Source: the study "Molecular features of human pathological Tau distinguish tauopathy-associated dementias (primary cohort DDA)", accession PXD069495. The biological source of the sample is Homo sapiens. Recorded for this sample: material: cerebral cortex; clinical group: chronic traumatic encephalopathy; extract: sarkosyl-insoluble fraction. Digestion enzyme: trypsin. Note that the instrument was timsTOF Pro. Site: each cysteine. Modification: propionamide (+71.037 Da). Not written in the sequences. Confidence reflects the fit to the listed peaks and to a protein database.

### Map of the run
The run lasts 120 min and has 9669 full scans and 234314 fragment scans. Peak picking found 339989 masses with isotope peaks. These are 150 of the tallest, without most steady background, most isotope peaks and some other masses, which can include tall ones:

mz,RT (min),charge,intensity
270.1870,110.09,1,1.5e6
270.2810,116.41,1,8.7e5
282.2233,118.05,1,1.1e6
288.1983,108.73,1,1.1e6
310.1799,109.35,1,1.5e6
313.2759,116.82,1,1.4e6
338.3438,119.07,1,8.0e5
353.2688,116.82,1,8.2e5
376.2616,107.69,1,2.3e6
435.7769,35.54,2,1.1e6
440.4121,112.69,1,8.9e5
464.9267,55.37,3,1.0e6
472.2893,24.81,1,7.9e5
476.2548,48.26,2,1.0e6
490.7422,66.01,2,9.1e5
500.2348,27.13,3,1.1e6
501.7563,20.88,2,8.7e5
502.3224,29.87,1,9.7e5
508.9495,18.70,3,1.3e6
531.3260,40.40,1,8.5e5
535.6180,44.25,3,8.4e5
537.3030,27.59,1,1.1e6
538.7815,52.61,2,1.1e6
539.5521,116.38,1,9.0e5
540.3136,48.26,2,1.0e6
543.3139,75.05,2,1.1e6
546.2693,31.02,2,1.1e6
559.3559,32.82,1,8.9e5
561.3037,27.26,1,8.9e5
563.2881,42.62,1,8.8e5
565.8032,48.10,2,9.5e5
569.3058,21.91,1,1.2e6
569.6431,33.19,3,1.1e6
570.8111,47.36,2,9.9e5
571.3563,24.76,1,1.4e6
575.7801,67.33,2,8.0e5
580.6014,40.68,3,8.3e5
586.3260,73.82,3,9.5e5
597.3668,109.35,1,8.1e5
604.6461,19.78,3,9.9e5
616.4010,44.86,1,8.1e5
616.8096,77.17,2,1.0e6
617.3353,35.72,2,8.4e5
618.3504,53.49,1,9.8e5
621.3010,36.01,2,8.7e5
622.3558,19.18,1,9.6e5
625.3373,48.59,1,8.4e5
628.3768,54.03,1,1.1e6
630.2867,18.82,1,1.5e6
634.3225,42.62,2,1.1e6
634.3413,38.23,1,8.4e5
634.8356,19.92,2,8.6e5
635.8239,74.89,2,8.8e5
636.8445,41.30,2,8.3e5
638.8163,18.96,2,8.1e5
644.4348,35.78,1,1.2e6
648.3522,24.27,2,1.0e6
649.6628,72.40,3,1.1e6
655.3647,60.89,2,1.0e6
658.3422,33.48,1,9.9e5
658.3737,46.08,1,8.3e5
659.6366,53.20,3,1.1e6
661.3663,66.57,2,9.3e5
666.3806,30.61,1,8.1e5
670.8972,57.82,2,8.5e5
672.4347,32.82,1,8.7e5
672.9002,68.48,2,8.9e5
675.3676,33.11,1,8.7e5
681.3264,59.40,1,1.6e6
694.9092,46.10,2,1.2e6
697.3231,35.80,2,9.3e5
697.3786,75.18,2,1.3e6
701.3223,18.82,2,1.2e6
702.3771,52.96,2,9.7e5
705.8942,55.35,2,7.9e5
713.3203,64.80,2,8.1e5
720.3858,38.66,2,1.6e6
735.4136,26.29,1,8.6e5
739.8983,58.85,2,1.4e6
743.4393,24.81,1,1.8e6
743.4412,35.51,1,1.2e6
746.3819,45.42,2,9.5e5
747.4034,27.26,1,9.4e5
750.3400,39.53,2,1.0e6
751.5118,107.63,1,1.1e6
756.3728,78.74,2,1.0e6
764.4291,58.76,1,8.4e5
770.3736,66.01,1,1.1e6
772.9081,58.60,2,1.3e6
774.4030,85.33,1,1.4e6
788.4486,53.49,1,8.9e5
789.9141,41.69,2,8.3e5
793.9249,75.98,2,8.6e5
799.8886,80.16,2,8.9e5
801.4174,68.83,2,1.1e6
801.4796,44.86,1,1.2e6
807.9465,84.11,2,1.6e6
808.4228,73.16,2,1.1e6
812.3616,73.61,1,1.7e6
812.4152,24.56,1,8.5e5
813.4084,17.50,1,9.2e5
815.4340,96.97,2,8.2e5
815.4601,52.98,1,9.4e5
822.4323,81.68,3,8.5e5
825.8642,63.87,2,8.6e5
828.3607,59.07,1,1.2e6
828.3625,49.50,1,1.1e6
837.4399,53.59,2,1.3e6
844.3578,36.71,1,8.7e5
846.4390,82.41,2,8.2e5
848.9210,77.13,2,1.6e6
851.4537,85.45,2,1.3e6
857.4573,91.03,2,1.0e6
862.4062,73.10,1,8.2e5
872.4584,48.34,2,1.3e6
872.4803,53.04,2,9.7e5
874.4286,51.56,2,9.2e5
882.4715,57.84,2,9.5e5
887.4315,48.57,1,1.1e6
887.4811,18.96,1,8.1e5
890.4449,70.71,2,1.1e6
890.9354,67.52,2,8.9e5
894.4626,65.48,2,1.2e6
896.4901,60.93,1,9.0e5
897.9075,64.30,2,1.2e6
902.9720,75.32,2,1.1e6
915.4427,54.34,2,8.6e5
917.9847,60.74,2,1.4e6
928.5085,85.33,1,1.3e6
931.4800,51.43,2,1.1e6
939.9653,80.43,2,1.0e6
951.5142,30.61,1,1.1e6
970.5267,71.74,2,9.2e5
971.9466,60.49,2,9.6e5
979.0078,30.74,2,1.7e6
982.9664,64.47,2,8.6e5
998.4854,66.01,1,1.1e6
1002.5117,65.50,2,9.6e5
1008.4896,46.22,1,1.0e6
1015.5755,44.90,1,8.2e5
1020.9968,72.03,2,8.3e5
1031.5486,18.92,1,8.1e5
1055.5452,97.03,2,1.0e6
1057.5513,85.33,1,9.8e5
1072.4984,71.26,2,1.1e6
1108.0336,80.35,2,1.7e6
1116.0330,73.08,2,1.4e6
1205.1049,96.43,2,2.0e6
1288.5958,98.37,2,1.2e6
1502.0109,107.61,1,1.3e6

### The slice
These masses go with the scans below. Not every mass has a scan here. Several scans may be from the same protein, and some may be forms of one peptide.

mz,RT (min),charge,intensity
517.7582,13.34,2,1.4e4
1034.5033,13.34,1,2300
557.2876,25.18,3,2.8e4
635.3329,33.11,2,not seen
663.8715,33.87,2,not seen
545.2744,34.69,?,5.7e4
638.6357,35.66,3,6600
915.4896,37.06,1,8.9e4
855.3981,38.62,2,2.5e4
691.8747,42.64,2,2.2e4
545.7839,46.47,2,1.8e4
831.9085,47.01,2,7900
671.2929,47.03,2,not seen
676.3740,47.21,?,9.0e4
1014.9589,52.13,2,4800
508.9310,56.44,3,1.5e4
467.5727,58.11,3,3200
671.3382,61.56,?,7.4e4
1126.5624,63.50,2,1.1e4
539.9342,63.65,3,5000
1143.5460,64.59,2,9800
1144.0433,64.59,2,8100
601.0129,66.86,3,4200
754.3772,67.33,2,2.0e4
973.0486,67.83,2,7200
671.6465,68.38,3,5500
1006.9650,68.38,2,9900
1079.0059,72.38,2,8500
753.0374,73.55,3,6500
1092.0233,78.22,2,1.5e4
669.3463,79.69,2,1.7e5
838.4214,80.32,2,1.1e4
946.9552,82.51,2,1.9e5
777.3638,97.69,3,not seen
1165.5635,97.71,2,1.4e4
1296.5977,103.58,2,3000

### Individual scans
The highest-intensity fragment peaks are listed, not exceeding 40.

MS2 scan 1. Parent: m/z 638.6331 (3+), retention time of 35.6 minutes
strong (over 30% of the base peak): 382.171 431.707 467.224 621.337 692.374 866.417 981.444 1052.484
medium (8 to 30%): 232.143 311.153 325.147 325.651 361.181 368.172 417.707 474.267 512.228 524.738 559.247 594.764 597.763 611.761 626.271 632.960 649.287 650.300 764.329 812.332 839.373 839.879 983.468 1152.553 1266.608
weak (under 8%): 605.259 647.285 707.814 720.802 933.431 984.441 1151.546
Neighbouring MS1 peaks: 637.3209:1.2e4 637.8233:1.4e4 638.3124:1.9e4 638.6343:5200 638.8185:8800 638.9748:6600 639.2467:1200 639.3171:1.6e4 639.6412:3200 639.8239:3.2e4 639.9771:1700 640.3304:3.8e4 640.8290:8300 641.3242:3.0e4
Best candidate: HVCTHNVADCAFLEGR (very strong)
From: Plexin-A1 (PLXNA1, Q9UIW2)
Identified fragments: 232.143: y2 | 325.147: b5^2+ | 361.181: y3 | 382.171: b6^2+ | 431.707: b7^2+ | 467.224: b8^2+ | 474.267: y4 | 512.228: b4 | 524.738: b9^2+ | 611.761: b10^2+ | 621.337: y5 | 632.960: parent-NH3^3+ | 647.285: b11^2+ | 649.287: b5 | 692.374: y6 | 720.802: b12^2+ | 839.373: y14^2+ | 839.879: y14^2+ isotope | 866.417: y7 | 933.431: b8 | 981.444: y8 | 1052.484: y9 | 1151.546: y10 | 1152.553: y10 isotope

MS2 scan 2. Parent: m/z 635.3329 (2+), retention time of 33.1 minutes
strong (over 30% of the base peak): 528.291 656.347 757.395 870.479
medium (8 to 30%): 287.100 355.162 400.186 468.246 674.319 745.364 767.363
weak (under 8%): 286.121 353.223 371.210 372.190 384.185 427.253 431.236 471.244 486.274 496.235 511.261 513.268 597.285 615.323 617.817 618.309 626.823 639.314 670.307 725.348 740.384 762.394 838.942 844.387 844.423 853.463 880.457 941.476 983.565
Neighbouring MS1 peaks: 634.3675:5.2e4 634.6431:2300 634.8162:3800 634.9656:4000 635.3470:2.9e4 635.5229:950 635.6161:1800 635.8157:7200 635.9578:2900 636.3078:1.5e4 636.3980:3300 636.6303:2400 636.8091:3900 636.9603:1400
Best candidate: DGNLLTQPGQAR (very strong)
From: Tubulin-specific chaperone D (TBCD, Q9BTW9)
Identified fragments: 287.100: b3 | 372.190: a4 | 400.186: b4 | 431.236: y4 | 496.235: b5-NH3 | 511.261: y5-NH3 | 513.268: b5 | 528.291: y5 | 597.285: b6-NH3 | 626.823: parent-NH3^2+ | 639.314: y6-NH3 | 656.347: y6 | 725.348: b7-NH3 | 757.395: y7 | 853.463: y8-NH3 | 870.479: y8 | 983.565: y9

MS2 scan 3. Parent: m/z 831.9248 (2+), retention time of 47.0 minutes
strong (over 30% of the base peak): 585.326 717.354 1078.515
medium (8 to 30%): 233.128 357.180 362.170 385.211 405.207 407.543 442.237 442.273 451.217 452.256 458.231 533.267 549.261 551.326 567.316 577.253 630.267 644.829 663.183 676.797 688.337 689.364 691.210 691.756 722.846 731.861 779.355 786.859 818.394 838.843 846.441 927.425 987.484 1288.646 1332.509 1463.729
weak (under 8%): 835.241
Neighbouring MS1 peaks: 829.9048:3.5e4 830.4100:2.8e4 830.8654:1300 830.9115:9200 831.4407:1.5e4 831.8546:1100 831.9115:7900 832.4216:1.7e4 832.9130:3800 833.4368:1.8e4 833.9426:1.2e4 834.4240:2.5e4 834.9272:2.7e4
Best candidate: TVSSPIPYTPSPSSSR (strong)
From: Coiled-coil domain-containing protein 6 (CCDC6, Q16204)
Identified fragments: 357.180: b4-H2O | 362.170: int PYT | 385.211: int SSPI | 533.267: y5 | 567.316: b6-H2O | 585.326: b6 | 644.829: y12^2+ | 688.337: y13^2+ | 717.354: y7 | 722.846: y14-H2O^2+ | 731.861: y14^2+ | 818.394: y8 | 1078.515: y10 | 1288.646: y12

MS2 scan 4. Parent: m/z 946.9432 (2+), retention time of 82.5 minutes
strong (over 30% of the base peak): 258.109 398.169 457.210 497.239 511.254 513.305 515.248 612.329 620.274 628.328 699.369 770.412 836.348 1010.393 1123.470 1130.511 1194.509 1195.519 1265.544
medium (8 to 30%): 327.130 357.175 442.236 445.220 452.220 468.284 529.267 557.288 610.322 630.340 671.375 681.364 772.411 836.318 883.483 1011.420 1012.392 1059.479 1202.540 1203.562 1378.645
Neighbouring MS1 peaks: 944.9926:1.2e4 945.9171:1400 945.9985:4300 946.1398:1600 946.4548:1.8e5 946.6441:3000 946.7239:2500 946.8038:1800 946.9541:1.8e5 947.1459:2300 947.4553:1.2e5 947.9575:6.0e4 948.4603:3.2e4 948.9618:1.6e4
Best candidate: DAAVSALAALCSEYYM[Oxidation]K (very strong)
From: Tubulin-specific chaperone D (TBCD, Q9BTW9)
Identified fragments: 258.109: b3 | 327.130: int YY | 357.175: b4 | 457.210: y3 | 497.239: b6-H2O | 515.248: b6 | 610.322: b7-H2O | 620.274: y4 | 628.328: b7 | 671.375: a8 | 681.364: b8-H2O | 699.369: b8 | 770.412: b9 | 836.348: y6 | 883.483: b10 | 1010.393: y7 | 1059.479: y8-CH4SO | 1123.470: y8 | 1130.511: y9-CH4SO | 1194.509: y9 | 1195.519: y9 isotope | 1265.544: y10 | 1378.645: y11

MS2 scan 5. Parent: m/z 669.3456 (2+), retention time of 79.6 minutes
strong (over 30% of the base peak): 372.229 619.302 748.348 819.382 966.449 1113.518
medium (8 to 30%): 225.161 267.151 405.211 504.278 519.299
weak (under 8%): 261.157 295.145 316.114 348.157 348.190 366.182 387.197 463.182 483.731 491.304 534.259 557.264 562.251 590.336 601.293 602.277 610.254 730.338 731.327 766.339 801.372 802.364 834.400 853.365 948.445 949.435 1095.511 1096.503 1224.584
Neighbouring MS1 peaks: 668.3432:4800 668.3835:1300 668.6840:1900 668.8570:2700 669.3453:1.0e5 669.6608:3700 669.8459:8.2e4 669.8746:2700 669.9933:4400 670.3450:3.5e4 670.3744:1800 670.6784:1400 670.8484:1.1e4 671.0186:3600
Best candidate: FLESGGKDVETR (strong)
From: PTB domain-containing engulfment adapter protein 1 (GULP1, Q9UBP9)
Identified fragments: 261.157: b2 | 387.197: y3-H2O | 405.211: y3 | 504.278: y4 | 534.259: b5 | 601.293: y5-H2O | 602.277: y5-NH3 | 619.302: y5 | 834.400: b8

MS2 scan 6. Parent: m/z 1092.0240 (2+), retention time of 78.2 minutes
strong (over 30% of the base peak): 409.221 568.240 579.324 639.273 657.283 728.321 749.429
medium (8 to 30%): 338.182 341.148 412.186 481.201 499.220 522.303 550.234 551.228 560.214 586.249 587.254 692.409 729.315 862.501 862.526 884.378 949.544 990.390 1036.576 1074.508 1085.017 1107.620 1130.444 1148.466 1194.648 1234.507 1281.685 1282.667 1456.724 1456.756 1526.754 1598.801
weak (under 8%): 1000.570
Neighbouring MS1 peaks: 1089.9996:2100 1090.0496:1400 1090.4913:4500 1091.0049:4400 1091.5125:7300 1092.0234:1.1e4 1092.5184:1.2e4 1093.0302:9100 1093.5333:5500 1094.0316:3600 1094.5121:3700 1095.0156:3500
Best candidate: none found

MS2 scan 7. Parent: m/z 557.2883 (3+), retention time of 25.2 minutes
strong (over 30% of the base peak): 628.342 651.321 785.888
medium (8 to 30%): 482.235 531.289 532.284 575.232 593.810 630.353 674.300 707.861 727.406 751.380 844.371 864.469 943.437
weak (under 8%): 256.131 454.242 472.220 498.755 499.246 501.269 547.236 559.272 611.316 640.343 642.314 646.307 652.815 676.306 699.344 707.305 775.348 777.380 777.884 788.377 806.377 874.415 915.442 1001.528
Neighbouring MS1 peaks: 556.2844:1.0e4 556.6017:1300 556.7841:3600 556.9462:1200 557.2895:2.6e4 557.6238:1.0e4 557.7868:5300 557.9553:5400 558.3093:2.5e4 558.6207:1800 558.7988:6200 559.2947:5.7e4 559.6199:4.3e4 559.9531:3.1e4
Best candidate: not identified

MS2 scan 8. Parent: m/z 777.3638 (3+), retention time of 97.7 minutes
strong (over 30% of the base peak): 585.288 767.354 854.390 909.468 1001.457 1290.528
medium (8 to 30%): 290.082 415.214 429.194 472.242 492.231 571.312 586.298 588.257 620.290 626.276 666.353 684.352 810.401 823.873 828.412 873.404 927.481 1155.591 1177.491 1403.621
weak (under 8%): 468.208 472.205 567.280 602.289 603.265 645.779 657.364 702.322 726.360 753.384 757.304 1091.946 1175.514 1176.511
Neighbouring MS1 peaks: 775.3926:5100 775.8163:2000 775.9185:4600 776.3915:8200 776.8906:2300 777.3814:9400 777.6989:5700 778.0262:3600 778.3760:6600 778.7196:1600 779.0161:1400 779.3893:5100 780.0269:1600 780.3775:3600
Best candidate: ALADDVVGSVLDCFSFQETDK (very strong)
From: Tubulin-specific chaperone D (TBCD, Q9BTW9)
Identified fragments: 290.082: int DC | 468.208: b5-H2O | 492.231: y4 | 567.280: b6-H2O | 585.288: b6 | 588.257: y9^2+ | 603.265: y5-NH3 | 620.290: y5 | 666.353: b7-H2O | 684.352: b7 | 702.322: y11^2+ | 767.354: y6 | 810.401: b9-H2O | 823.873: y14^2+ | 828.412: b9 | 854.390: y7 | 873.404: y15^2+ | 909.468: b10-H2O | 927.481: b10 | 1001.457: y8 | 1155.591: b12 | 1175.514: y9 | 1176.511: y9 isotope | 1290.528: y10 | 1403.621: y11

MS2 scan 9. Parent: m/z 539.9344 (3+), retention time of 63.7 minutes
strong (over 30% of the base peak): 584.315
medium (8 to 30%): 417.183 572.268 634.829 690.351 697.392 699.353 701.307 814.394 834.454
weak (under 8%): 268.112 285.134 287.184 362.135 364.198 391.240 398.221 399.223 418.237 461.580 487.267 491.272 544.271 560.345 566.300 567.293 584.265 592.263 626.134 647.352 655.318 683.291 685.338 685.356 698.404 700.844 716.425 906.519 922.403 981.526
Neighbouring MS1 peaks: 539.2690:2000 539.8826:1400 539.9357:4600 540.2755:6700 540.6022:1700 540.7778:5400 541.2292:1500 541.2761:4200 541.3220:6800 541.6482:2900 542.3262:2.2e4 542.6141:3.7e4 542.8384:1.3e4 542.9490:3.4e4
Best candidate: GYECLFHIPGSPAR (very strong)
From: Plexin-A1 (PLXNA1, Q9UIW2)
Identified fragments: 285.134: int FH | 398.221: int LFH | 417.183: int ECL | 487.267: y5 | 491.272: y9^2+ | 566.300: y6-H2O | 567.293: y6-NH3 | 572.268: int CLFH | 584.315: y6 | 634.829: y11^2+ | 690.351: y12-H2O^2+ | 697.392: y7 | 699.353: y12^2+ | 834.454: y8 | 981.526: y9

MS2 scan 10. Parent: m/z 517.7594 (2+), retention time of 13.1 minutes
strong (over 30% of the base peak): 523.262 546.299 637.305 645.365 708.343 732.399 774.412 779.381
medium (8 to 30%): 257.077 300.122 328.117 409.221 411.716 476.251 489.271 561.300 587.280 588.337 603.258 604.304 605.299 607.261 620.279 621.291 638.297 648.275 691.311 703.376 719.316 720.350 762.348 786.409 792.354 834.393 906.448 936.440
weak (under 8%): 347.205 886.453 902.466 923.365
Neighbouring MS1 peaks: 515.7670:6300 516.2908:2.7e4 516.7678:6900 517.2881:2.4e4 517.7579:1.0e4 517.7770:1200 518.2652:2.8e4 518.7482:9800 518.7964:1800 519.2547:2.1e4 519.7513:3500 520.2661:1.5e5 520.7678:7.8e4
Best candidate: GACSVGTNVR (very strong)
From: Tubulin-specific chaperone D (TBCD, Q9BTW9)
Identified fragments: 489.271: y4 | 546.299: y5 | 645.365: y6 | 732.399: y7 | 906.448: y8

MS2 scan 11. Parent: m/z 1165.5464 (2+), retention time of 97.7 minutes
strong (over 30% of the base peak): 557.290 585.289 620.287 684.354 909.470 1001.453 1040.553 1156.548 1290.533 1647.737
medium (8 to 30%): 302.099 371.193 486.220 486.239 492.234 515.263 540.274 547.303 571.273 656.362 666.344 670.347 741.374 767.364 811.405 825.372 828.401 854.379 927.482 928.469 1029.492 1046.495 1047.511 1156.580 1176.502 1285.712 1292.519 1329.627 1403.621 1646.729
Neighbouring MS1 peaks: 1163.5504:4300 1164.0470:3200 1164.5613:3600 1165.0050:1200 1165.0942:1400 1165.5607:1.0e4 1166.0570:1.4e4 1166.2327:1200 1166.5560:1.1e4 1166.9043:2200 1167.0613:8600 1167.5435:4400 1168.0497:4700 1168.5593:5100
Same neutral mass as scan 8, at another charge and at about the same time. Shared peaks include scan 8's b10, y4, y5, y6, y7, y8, y10 and y11.
Best candidate: ALADDVVGSVLDCFSFQETDK (very strong)
From: Tubulin-specific chaperone D (TBCD, Q9BTW9)
Identified fragments: 302.099: int ADD | 371.193: b4 | 486.220: b5 | 492.234: y4 | 557.290: a6 | 585.289: b6 | 620.287: y5 | 656.362: a7 | 666.344: b7-H2O | 684.354: b7 | 741.374: b8 | 767.364: y6 | 828.401: b9 | 854.379: y7 | 909.470: b10-H2O | 927.482: b10 | 1001.453: y8 | 1040.553: b11 | 1156.548: parent-H2O^2+ | 1290.533: y10 | 1329.627: b13 | 1403.621: y11 | 1646.729: y14

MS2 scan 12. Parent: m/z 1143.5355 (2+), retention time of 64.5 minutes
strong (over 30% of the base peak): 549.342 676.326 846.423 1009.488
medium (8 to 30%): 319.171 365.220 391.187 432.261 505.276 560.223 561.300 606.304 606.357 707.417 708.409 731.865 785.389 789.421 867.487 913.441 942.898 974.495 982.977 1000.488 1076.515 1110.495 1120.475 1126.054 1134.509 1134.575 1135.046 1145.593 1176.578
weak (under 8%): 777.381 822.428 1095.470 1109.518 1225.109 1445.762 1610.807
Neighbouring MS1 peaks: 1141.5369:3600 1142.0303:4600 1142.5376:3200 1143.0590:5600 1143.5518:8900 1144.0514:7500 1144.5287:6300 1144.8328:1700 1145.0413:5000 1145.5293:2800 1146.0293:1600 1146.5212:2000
Best candidate: VPVESCVQYTSCELCLGSR (strong)
From: Plexin-A1 (PLXNA1, Q9UIW2)
Identified fragments: 319.171: y3 | 432.261: y4 | 606.304: y5 | 785.389: b7 | 913.441: b8 | 1076.515: b9 | 1109.518: y9 | 1134.509: parent-H2O^2+

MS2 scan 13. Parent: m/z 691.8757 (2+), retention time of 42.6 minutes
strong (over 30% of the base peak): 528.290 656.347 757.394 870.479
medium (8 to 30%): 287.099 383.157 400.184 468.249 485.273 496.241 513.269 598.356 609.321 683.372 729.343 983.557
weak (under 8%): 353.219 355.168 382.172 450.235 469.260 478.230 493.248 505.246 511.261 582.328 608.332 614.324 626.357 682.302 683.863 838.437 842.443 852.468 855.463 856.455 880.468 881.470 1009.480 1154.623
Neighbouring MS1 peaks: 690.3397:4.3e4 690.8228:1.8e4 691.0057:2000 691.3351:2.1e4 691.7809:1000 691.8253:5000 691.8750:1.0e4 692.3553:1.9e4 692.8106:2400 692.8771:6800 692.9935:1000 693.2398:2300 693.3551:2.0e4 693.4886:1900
Relative to scan 2, the neutral mass is about 113.09 Da heavier. Shared peaks include that scan's y5, y6, y7, y8 and y9. Moved by the same mass: that scan's b3 to 400.184 (b4 here), b4 to 513.269 (b5 here), b5 to 626.357 (b6 here).
Best candidate: LDGNLLTQPGQAR (very strong)
From: Tubulin-specific chaperone D (TBCD, Q9BTW9)
Identified fragments: 287.099: int DGN | 382.172: b4-H2O | 383.157: b4-NH3 | 400.184: b4 | 485.273: a5 | 496.241: b5-NH3 | 511.261: y5-NH3 | 513.269: b5 | 528.290: y5 | 598.356: a6 | 608.332: b6-H2O | 609.321: b6-NH3 | 626.357: b6 | 656.347: y6 | 683.372: parent-NH3^2+ | 757.394: y7 | 838.437: b8-NH3 | 852.468: y8-H2O | 855.463: b8 | 870.479: y8 | 983.557: y9 | 1154.623: y11

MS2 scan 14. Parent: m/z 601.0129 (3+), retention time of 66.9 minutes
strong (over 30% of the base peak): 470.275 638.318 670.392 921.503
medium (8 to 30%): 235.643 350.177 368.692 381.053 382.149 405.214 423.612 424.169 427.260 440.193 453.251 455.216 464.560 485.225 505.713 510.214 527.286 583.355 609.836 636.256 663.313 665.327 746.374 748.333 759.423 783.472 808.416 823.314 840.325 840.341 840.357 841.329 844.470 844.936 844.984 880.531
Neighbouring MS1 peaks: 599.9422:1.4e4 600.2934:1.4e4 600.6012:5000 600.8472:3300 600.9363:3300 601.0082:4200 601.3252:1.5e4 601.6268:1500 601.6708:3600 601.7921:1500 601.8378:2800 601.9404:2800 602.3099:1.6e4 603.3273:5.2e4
Best candidate: LGLPKPEGEPLSLPTPR (strong)
From: [F-actin]-monooxygenase MICAL3 (MICAL3, Q7RTP6)
Identified fragments: 235.643: y4^2+ | 453.251: y4-NH3 | 470.275: y4 | 583.355: y5 | 609.836: b12^2+ | 638.318: int PKPEGE | 670.392: y6 | 759.423: y14^2+ | 783.472: y7 | 844.470: y16^2+ | 880.531: y8 | 921.503: b9

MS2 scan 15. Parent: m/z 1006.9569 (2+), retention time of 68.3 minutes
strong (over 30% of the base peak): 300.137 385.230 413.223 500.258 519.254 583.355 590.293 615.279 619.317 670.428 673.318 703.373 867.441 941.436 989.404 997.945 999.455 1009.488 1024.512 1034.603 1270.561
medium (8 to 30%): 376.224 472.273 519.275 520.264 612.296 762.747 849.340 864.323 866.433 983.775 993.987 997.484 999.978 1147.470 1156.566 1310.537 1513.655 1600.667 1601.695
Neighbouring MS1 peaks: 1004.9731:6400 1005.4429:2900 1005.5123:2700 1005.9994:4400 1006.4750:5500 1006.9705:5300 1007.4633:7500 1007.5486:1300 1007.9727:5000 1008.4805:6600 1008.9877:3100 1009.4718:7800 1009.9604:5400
Best candidate: MPAISDQDMSAYLAEQSR (very strong)
From: Plexin-A1 (PLXNA1, Q9UIW2)
Identified fragments: 300.137: b3 | 413.223: b4 | 500.258: b5 | 519.254: y4 | 590.293: y5 | 612.296: int PAISDQ | 615.279: b6 | 703.373: y6 | 866.433: y7 | 941.436: y17^2+ | 989.404: b9 | 997.945: parent-H2O^2+ | 1024.512: y9 | 1147.470: b11 | 1270.561: y11 | 1310.537: b12 | 1513.655: y13 | 1600.667: y14

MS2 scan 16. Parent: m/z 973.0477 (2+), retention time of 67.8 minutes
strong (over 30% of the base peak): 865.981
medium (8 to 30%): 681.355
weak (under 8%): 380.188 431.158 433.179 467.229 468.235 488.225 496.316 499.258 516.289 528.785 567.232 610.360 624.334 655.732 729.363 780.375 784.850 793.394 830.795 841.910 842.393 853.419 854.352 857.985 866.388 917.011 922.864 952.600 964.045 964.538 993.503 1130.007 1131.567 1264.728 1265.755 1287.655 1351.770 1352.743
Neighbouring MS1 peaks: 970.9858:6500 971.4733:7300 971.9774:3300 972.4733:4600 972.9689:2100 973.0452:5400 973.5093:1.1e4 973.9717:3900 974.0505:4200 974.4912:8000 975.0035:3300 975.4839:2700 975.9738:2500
Best candidate: LTPPGQSPGSAPIIININR (strong)
From: Plexin-A1 (PLXNA1, Q9UIW2)
Identified fragments: 499.258: y4-NH3 | 516.289: y4 | 681.355: b7 | 865.981: y17^2+ | 952.600: y8 | 964.045: parent-H2O^2+ | 964.538: parent-NH3^2+ | 993.503: b11 | 1264.728: y12 | 1351.770: y13

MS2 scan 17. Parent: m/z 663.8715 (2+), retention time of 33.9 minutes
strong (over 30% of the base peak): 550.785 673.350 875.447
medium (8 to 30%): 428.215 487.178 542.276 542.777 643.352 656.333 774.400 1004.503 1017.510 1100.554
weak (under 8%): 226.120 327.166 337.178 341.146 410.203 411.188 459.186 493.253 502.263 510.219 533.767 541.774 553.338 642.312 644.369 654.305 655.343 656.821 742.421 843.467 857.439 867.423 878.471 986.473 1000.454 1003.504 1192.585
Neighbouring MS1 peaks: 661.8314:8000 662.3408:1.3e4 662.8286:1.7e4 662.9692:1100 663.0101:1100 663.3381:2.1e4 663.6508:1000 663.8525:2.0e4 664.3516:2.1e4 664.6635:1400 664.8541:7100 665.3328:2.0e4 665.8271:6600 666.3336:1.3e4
Best candidate: LLPQTTPENVSK (strong)
From: [F-actin]-monooxygenase MICAL3 (MICAL3, Q7RTP6)
Identified fragments: 226.120: int PQ | 327.166: int PQT | 337.178: y6^2+ | 341.146: int PEN | 428.215: int PQTT | 493.253: y9-H2O^2+ | 502.263: y9^2+ | 541.774: y10-H2O^2+ | 542.276: y10-NH3^2+ | 542.777: y10-NH3^2+ isotope | 550.785: y10^2+ | 553.338: b5 | 654.305: int PQTTPE | 655.343: parent-NH3^2+ | 656.333: y6-NH3 | 673.350: y6 | 774.400: y7 | 857.439: y8-H2O | 875.447: y8 | 986.473: y9-NH3 | 1003.504: y9 | 1004.503: y9 isotope | 1100.554: y10

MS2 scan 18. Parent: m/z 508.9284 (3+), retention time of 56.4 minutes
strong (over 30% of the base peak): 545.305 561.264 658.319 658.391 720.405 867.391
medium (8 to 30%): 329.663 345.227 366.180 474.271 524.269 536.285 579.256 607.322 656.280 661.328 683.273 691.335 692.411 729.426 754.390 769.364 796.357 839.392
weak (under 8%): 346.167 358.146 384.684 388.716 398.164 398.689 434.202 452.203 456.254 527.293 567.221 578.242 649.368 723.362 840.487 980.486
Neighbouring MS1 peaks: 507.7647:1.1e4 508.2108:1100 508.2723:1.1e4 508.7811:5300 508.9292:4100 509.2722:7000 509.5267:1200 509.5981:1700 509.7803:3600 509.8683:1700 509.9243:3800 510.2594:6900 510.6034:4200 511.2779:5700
Best candidate: AWHGGCLALAELGR (very strong)
From: Tubulin-specific chaperone D (TBCD, Q9BTW9)
Identified fragments: 345.227: y3 | 398.689: b7^2+ | 434.202: b8^2+ | 452.203: b4 | 456.254: y4-H2O | 474.271: y4 | 527.293: y5-H2O | 545.305: y5 | 658.391: y6 | 683.273: b6 | 729.426: y7 | 796.357: b7 | 867.391: b8 | 980.486: b9

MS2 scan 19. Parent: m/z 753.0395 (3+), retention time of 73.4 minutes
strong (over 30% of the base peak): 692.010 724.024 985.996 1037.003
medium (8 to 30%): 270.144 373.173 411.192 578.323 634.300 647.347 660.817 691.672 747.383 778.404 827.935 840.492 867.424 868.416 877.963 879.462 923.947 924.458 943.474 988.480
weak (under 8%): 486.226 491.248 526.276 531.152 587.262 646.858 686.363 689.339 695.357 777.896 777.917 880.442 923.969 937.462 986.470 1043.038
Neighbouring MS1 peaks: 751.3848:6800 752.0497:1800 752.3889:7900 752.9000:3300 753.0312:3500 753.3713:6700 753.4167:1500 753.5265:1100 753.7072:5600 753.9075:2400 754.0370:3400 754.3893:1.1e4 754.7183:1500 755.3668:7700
Best candidate: SPPELGERPDELGFVMDNVR (strong)
From: Plexin-A1 (PLXNA1, Q9UIW2)
Identified fragments: 411.192: b4 | 486.226: y4-NH3 | 634.300: y5 | 660.817: b12^2+ | 689.339: b13^2+ | 724.024: y19^3+ | 867.424: y15^2+ | 880.442: y7 | 923.969: y16^2+ | 937.462: y8 | 988.480: y17^2+ | 1037.003: y18^2+

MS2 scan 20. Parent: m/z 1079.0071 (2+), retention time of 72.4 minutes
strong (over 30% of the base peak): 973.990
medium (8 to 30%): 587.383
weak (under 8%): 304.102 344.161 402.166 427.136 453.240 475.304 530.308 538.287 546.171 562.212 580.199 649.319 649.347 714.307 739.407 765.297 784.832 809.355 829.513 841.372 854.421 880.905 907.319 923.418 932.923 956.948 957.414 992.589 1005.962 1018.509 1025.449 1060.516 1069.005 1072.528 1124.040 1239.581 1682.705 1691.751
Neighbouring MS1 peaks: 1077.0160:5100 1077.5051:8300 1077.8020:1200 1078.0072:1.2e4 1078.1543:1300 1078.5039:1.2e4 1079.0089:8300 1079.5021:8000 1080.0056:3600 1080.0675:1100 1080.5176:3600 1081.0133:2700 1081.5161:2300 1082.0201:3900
Best candidate: CEMEQQSQEYQ[Deamidated]ILLDVK selected as M+1 (very weak) / CEMEQQSQEYQILLDVK selected as M+2 (very weak) / CEMEQQSQ[Deamidated]EYQILLDVK selected as M+1 (very weak)
The extra dalton could be deamidation or an isotope peak.
From: Keratin, type I cytoskeletal 16 (KRT16, P08779) (or a close relative), a common contaminant, if the peptide is right
Identified fragments, taking the likeliest candidate: 304.102: b2 | 546.171: b4-H2O | 587.383: y5 | 829.513: y7 | 907.319: b7 | 992.589: y8 | 1682.705: b13

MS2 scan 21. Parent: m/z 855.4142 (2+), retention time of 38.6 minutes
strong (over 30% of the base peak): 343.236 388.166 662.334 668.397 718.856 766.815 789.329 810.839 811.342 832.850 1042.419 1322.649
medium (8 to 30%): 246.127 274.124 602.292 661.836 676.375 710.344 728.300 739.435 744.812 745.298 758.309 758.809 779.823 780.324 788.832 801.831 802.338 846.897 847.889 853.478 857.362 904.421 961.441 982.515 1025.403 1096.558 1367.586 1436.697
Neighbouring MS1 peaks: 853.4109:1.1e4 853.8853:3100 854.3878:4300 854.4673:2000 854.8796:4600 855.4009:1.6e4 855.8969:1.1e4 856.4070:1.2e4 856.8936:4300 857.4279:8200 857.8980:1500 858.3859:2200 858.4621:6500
Best candidate: CVNPENENAPEVPVK (very strong)
From: Plexin-A1 (PLXNA1, Q9UIW2)
Identified fragments: 246.127: a2 | 274.124: b2 | 343.236: y3 | 388.166: b3 | 661.836: y12^2+ | 668.397: y6 | 710.344: y13-NH3^2+ | 718.856: y13^2+ | 728.300: b6 | 739.435: y7 | 846.897: parent-NH3^2+ | 853.478: y8 | 857.362: b7 | 982.515: y9 | 1025.403: b9-NH3 | 1042.419: b9 | 1096.558: y10 | 1322.649: y12 | 1367.586: b12 | 1436.697: y13

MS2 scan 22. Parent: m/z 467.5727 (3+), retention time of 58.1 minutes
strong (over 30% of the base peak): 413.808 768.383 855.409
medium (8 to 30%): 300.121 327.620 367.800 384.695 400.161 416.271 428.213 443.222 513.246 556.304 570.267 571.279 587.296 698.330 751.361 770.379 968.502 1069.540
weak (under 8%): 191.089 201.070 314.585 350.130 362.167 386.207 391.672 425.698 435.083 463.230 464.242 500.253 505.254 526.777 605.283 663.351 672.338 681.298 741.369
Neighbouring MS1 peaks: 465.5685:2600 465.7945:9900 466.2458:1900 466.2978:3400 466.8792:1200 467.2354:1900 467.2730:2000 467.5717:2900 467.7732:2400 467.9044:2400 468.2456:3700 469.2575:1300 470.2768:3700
Best candidate: LSMTLSPDLHMR (very strong)
From: Tubulin-specific chaperone D (TBCD, Q9BTW9)
Identified fragments: 300.121: int SPD | 384.695: y6^2+ | 428.213: y7^2+ | 443.222: y3 | 463.230: int PDLH | 556.304: y4 | 751.361: y6-NH3 | 768.383: y6 | 855.409: y7 | 968.502: y8 | 1069.540: y9

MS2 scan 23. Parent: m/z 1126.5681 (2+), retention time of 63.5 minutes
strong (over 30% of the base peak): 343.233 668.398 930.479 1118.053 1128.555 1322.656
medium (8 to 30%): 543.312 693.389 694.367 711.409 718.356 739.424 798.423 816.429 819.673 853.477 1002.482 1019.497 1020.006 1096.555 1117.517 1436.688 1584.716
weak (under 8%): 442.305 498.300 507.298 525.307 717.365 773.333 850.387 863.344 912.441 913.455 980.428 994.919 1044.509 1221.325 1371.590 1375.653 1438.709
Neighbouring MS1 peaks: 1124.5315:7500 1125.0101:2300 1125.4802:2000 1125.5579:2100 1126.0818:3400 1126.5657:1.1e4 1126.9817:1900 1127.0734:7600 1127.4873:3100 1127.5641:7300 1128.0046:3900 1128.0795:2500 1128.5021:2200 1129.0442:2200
Relative to scan 21, the neutral mass is about 542.31 Da heavier. The peaks in common include that scan's y3, y6, y7, y8, y10, y12 and y13. Moved by the same mass: that scan's b2 to 816.429 (b7 here), b3 to 930.479 (b8 here), b9 to 1584.716 (b14 here).
Best candidate: TLTLNCVNPENENAPEVPVK (very strong)
From: Plexin-A1 (PLXNA1, Q9UIW2)
Identified fragments: 343.233: y3 | 442.305: y4 | 525.307: b5-H2O | 543.312: b5 | 668.398: y6 | 717.365: b6 | 739.424: y7 | 798.423: b7-H2O | 816.429: b7 | 853.477: y8 | 912.441: y16^2+ | 913.455: b8-NH3 | 930.479: b8 | 1019.497: y18^2+ | 1020.006: y18^2+ isotope | 1096.555: y10 | 1118.053: parent-NH3^2+ | 1322.656: y12 | 1436.688: y13 | 1584.716: b14

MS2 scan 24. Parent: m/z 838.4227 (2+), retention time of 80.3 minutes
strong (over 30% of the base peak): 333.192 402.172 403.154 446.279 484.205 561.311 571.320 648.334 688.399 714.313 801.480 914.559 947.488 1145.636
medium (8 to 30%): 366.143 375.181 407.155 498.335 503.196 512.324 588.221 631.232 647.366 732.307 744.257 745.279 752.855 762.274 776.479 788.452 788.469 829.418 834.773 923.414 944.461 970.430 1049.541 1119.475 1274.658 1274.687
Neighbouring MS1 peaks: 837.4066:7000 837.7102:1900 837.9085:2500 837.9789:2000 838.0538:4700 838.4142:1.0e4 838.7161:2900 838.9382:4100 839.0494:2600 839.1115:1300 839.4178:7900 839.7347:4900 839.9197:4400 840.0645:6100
Best candidate: GAGTDEGCLIEILASR (very strong)
From: Annexin A4 (ANXA4, P09525)
Identified fragments: 333.192: y3 | 446.279: y4 | 588.221: b7 | 688.399: y6 | 744.257: b8-H2O | 762.274: b8 | 801.480: y7 | 829.418: parent-H2O^2+ | 914.559: y8 | 970.430: b10-H2O | 1145.636: y10 | 1274.687: y11

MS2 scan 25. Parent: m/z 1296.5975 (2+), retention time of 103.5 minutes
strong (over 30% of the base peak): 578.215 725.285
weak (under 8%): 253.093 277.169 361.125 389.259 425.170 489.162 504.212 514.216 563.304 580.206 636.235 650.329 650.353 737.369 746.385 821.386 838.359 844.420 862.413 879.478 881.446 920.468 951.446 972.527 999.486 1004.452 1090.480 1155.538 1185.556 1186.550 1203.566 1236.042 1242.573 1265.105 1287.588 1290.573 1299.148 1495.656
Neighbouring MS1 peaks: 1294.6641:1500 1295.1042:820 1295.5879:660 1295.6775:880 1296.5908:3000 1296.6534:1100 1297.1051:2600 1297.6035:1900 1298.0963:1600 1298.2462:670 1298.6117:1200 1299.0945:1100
Best candidate: NSLLGM[Oxidation]EGANSIFSGFLLFPDM[Oxidation]EA (strong)
From: Complement C1q subcomponent subunit B (C1QB, P02746)
Identified fragments: 489.162: int PDM[Oxidation]E | 514.216: y5-CH4SO | 578.215: y5 | 725.285: y6 | 838.359: y7 | 951.446: y8 | 1090.480: b11 | 1155.538: y10 | 1185.556: b12-H2O | 1186.550: b12-NH3 | 1203.566: b12 | 1242.573: y11 | 1287.588: parent-H2O^2+

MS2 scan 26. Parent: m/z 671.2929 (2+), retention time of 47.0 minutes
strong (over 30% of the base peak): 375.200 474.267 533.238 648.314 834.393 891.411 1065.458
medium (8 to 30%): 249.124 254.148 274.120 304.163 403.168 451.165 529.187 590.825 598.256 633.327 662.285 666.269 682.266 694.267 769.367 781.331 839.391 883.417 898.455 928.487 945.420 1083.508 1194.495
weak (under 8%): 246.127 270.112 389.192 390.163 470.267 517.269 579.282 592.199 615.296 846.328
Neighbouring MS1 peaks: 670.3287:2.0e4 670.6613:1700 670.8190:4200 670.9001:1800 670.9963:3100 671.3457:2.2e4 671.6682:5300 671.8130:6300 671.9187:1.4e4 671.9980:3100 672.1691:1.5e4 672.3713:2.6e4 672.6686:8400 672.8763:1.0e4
Best candidate: FECGWCVAER (very strong)
From: Plexin-A1 (PLXNA1, Q9UIW2)
Identified fragments: 246.127: int CV-CO | 249.124: a2 | 274.120: int CV | 304.163: y2 | 375.200: y3 | 451.165: b3 | 474.267: y4 | 533.238: y8^2+ | 592.199: int CGWC | 648.314: y5 | 662.285: parent-H2O^2+ | 666.269: a5 | 694.267: b5 | 834.393: y6 | 891.411: y7 | 1065.458: y8 | 1194.495: y9

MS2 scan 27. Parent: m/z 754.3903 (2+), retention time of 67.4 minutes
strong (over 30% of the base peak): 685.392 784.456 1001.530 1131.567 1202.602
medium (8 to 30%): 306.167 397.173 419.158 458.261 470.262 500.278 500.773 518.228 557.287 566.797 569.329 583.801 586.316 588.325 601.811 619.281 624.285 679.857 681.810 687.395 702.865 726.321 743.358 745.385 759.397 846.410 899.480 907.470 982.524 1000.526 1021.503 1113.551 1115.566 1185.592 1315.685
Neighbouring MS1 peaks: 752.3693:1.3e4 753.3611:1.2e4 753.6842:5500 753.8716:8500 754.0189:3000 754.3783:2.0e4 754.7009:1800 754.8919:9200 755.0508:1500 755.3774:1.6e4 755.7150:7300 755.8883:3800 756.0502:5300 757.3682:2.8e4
Best candidate: SKLEQVVDTMALSS (very strong)
From: Plexin-A1 (PLXNA1, Q9UIW2)
Identified fragments: 306.167: y3 | 419.158: int DTMA | 458.261: b4 | 470.262: int LEQV | 500.773: b9^2+ | 557.287: b10-H2O^2+ | 586.316: b5 | 601.811: b11^2+ | 685.392: b6 | 745.385: parent-H2O^2+ | 784.456: b7 | 899.480: b8 | 982.524: b9-H2O | 1000.526: b9 | 1113.551: b10-H2O | 1131.567: b10 | 1185.592: b11-NH3 | 1202.602: b11 | 1315.685: b12

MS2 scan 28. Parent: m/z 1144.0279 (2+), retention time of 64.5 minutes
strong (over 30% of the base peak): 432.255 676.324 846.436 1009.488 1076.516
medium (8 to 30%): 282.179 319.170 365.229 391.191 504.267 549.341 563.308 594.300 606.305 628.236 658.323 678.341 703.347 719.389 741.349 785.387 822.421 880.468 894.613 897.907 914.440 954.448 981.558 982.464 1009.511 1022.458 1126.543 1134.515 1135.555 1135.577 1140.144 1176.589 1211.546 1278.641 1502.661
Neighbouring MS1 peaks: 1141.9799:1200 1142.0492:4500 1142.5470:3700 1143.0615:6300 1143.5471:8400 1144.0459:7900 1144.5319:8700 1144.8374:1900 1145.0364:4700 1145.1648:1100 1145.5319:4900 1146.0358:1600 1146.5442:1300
Compared with scan 12, the neutral mass is about 0.98 Da heavier. The peaks in common include scan 12's b7, y3, y4 and y5. Moved by the same mass: that scan's b8 to 914.440.
Best candidate: VPVESCVQ[Deamidated]YTSCELCLGSR (moderate)
From: Plexin-A1 (PLXNA1, Q9UIW2), if the peptide is right
Identified fragments: 319.170: y3 | 432.255: y4 | 606.305: y5 | 719.389: y6 | 785.387: b7 | 914.440: b8 | 1022.458: y8 | 1502.661: y12

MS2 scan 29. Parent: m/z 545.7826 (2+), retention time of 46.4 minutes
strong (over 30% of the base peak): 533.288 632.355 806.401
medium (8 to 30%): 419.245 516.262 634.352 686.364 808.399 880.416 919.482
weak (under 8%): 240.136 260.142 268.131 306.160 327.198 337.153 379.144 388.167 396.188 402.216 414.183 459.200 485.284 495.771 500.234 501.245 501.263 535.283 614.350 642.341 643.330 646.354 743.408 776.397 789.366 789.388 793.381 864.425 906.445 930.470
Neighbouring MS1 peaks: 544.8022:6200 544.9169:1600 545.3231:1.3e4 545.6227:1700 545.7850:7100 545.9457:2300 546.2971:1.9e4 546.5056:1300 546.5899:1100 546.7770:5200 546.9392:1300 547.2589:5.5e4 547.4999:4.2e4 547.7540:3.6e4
Best candidate: GNLCVNLMR (very strong)
From: Complement C1q subcomponent subunit B (C1QB, P02746)
Identified fragments: 268.131: b3-NH3 | 306.160: y2 | 388.167: int CVN | 402.216: y3-NH3 | 419.245: y3 | 459.200: b4 | 516.262: y4-NH3 | 533.288: y4 | 632.355: y5 | 789.366: y6-NH3 | 806.401: y6 | 919.482: y7

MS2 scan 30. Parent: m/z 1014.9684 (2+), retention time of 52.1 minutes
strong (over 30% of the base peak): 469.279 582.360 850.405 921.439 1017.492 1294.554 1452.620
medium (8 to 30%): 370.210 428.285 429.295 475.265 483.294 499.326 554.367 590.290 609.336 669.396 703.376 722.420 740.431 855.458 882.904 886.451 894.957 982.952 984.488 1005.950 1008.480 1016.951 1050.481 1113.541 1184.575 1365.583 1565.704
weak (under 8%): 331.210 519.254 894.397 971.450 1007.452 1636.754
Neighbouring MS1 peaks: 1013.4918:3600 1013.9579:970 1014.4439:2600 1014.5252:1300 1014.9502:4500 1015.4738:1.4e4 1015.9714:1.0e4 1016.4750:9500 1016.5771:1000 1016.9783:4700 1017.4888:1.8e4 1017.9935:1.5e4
Compared with scan 15, this peptide measures about 16.02 Da heavier. Shared peaks include scan 15's y4, y5 and y6.
Best candidate: MPAISDQDM[Oxidation]SAYLAEQSR (weak)
From: Plexin-A1 (PLXNA1, Q9UIW2), if the peptide is right
Identified fragments: 519.254: y4 | 590.290: y5 | 703.376: y6 | 982.952: parent-CH4SO^2+ | 1005.950: parent-H2O^2+

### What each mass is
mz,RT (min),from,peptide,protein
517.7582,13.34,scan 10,GACSVGTNVR,TBCD
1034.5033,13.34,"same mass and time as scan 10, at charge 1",GACSVGTNVR,TBCD
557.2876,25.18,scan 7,not assigned,-
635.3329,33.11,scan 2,DGNLLTQPGQAR,TBCD
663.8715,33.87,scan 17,LLPQTTPENVSK,MICAL3
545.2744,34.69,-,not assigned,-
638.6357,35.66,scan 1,HVCTHNVADCAFLEGR,PLXNA1
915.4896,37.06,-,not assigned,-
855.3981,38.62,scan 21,CVNPENENAPEVPVK,PLXNA1
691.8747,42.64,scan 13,LDGNLLTQPGQAR,TBCD
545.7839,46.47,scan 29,GNLCVNLMR,C1QB
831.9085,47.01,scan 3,TVSSPIPYTPSPSSSR,CCDC6
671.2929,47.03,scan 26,FECGWCVAER,PLXNA1
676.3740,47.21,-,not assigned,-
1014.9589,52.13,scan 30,MPAISDQDM[Oxidation]SAYLAEQSR (uncertain),"PLXNA1, if the peptide is right"
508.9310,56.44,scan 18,AWHGGCLALAELGR,TBCD
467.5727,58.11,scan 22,LSMTLSPDLHMR,TBCD
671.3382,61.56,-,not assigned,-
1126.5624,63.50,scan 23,TLTLNCVNPENENAPEVPVK,PLXNA1
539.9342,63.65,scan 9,GYECLFHIPGSPAR,PLXNA1
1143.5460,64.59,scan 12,VPVESCVQYTSCELCLGSR,PLXNA1
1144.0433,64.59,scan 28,VPVESCVQ[Deamidated]YTSCELCLGSR (uncertain),"PLXNA1, if the peptide is right"
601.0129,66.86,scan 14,LGLPKPEGEPLSLPTPR,MICAL3
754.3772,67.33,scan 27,SKLEQVVDTMALSS,PLXNA1
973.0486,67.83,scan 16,LTPPGQSPGSAPIIININR,PLXNA1
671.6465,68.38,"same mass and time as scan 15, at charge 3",MPAISDQDMSAYLAEQSR,PLXNA1
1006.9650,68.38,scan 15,MPAISDQDMSAYLAEQSR,PLXNA1
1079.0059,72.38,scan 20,CEMEQQSQEYQ[Deamidated]ILLDVK selected as M+1 (only a guess),"KRT16 (or a close relative), a contaminant, if the peptide is right"
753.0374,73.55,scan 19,SPPELGERPDELGFVMDNVR,PLXNA1
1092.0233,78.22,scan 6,not assigned,-
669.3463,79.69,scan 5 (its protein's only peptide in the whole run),FLESGGKDVETR,GULP1 (rests on one peptide)
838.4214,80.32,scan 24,GAGTDEGCLIEILASR,ANXA4
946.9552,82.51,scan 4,DAAVSALAALCSEYYM[Oxidation]K,TBCD
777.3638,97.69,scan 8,ALADDVVGSVLDCFSFQETDK,TBCD
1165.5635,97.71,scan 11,ALADDVVGSVLDCFSFQETDK,TBCD
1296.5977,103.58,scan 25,NSLLGM[Oxidation]EGANSIFSGFLLFPDM[Oxidation]EA,C1QB

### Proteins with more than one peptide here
- Scans 1, 9, 12, 15, 16, 19, 21, 23, 26 and 27: 10 peptides of Plexin-A1 (PLXNA1, Q9UIW2). These scans cover residues 510-528, 684-699, 741-754, 826-835, 1014-1032, 1115-1134, 1502-1521, 1823-1840 and 1883-1896 of its 1896 residues. Scans 28 and 30 may belong here too.
- Scans 2, 4, 8, 10, 11, 13, 18 and 22: 7 peptides of Tubulin-specific chaperone D (TBCD, Q9BTW9). These scans cover residues 170-182, 394-428, 455-464, 607-618 and 727-743 of its 1192 residues.
- Scans 14 and 17: 2 peptides of [F-actin]-monooxygenase MICAL3 (MICAL3, Q7RTP6). These scans cover residues 447-458 and 1389-1405 of its 2002 residues.
- Scans 25 and 29: 2 peptides of Complement C1q subcomponent subunit B (C1QB, P02746). These scans cover residues 178-186 and 230-253 of its 253 residues.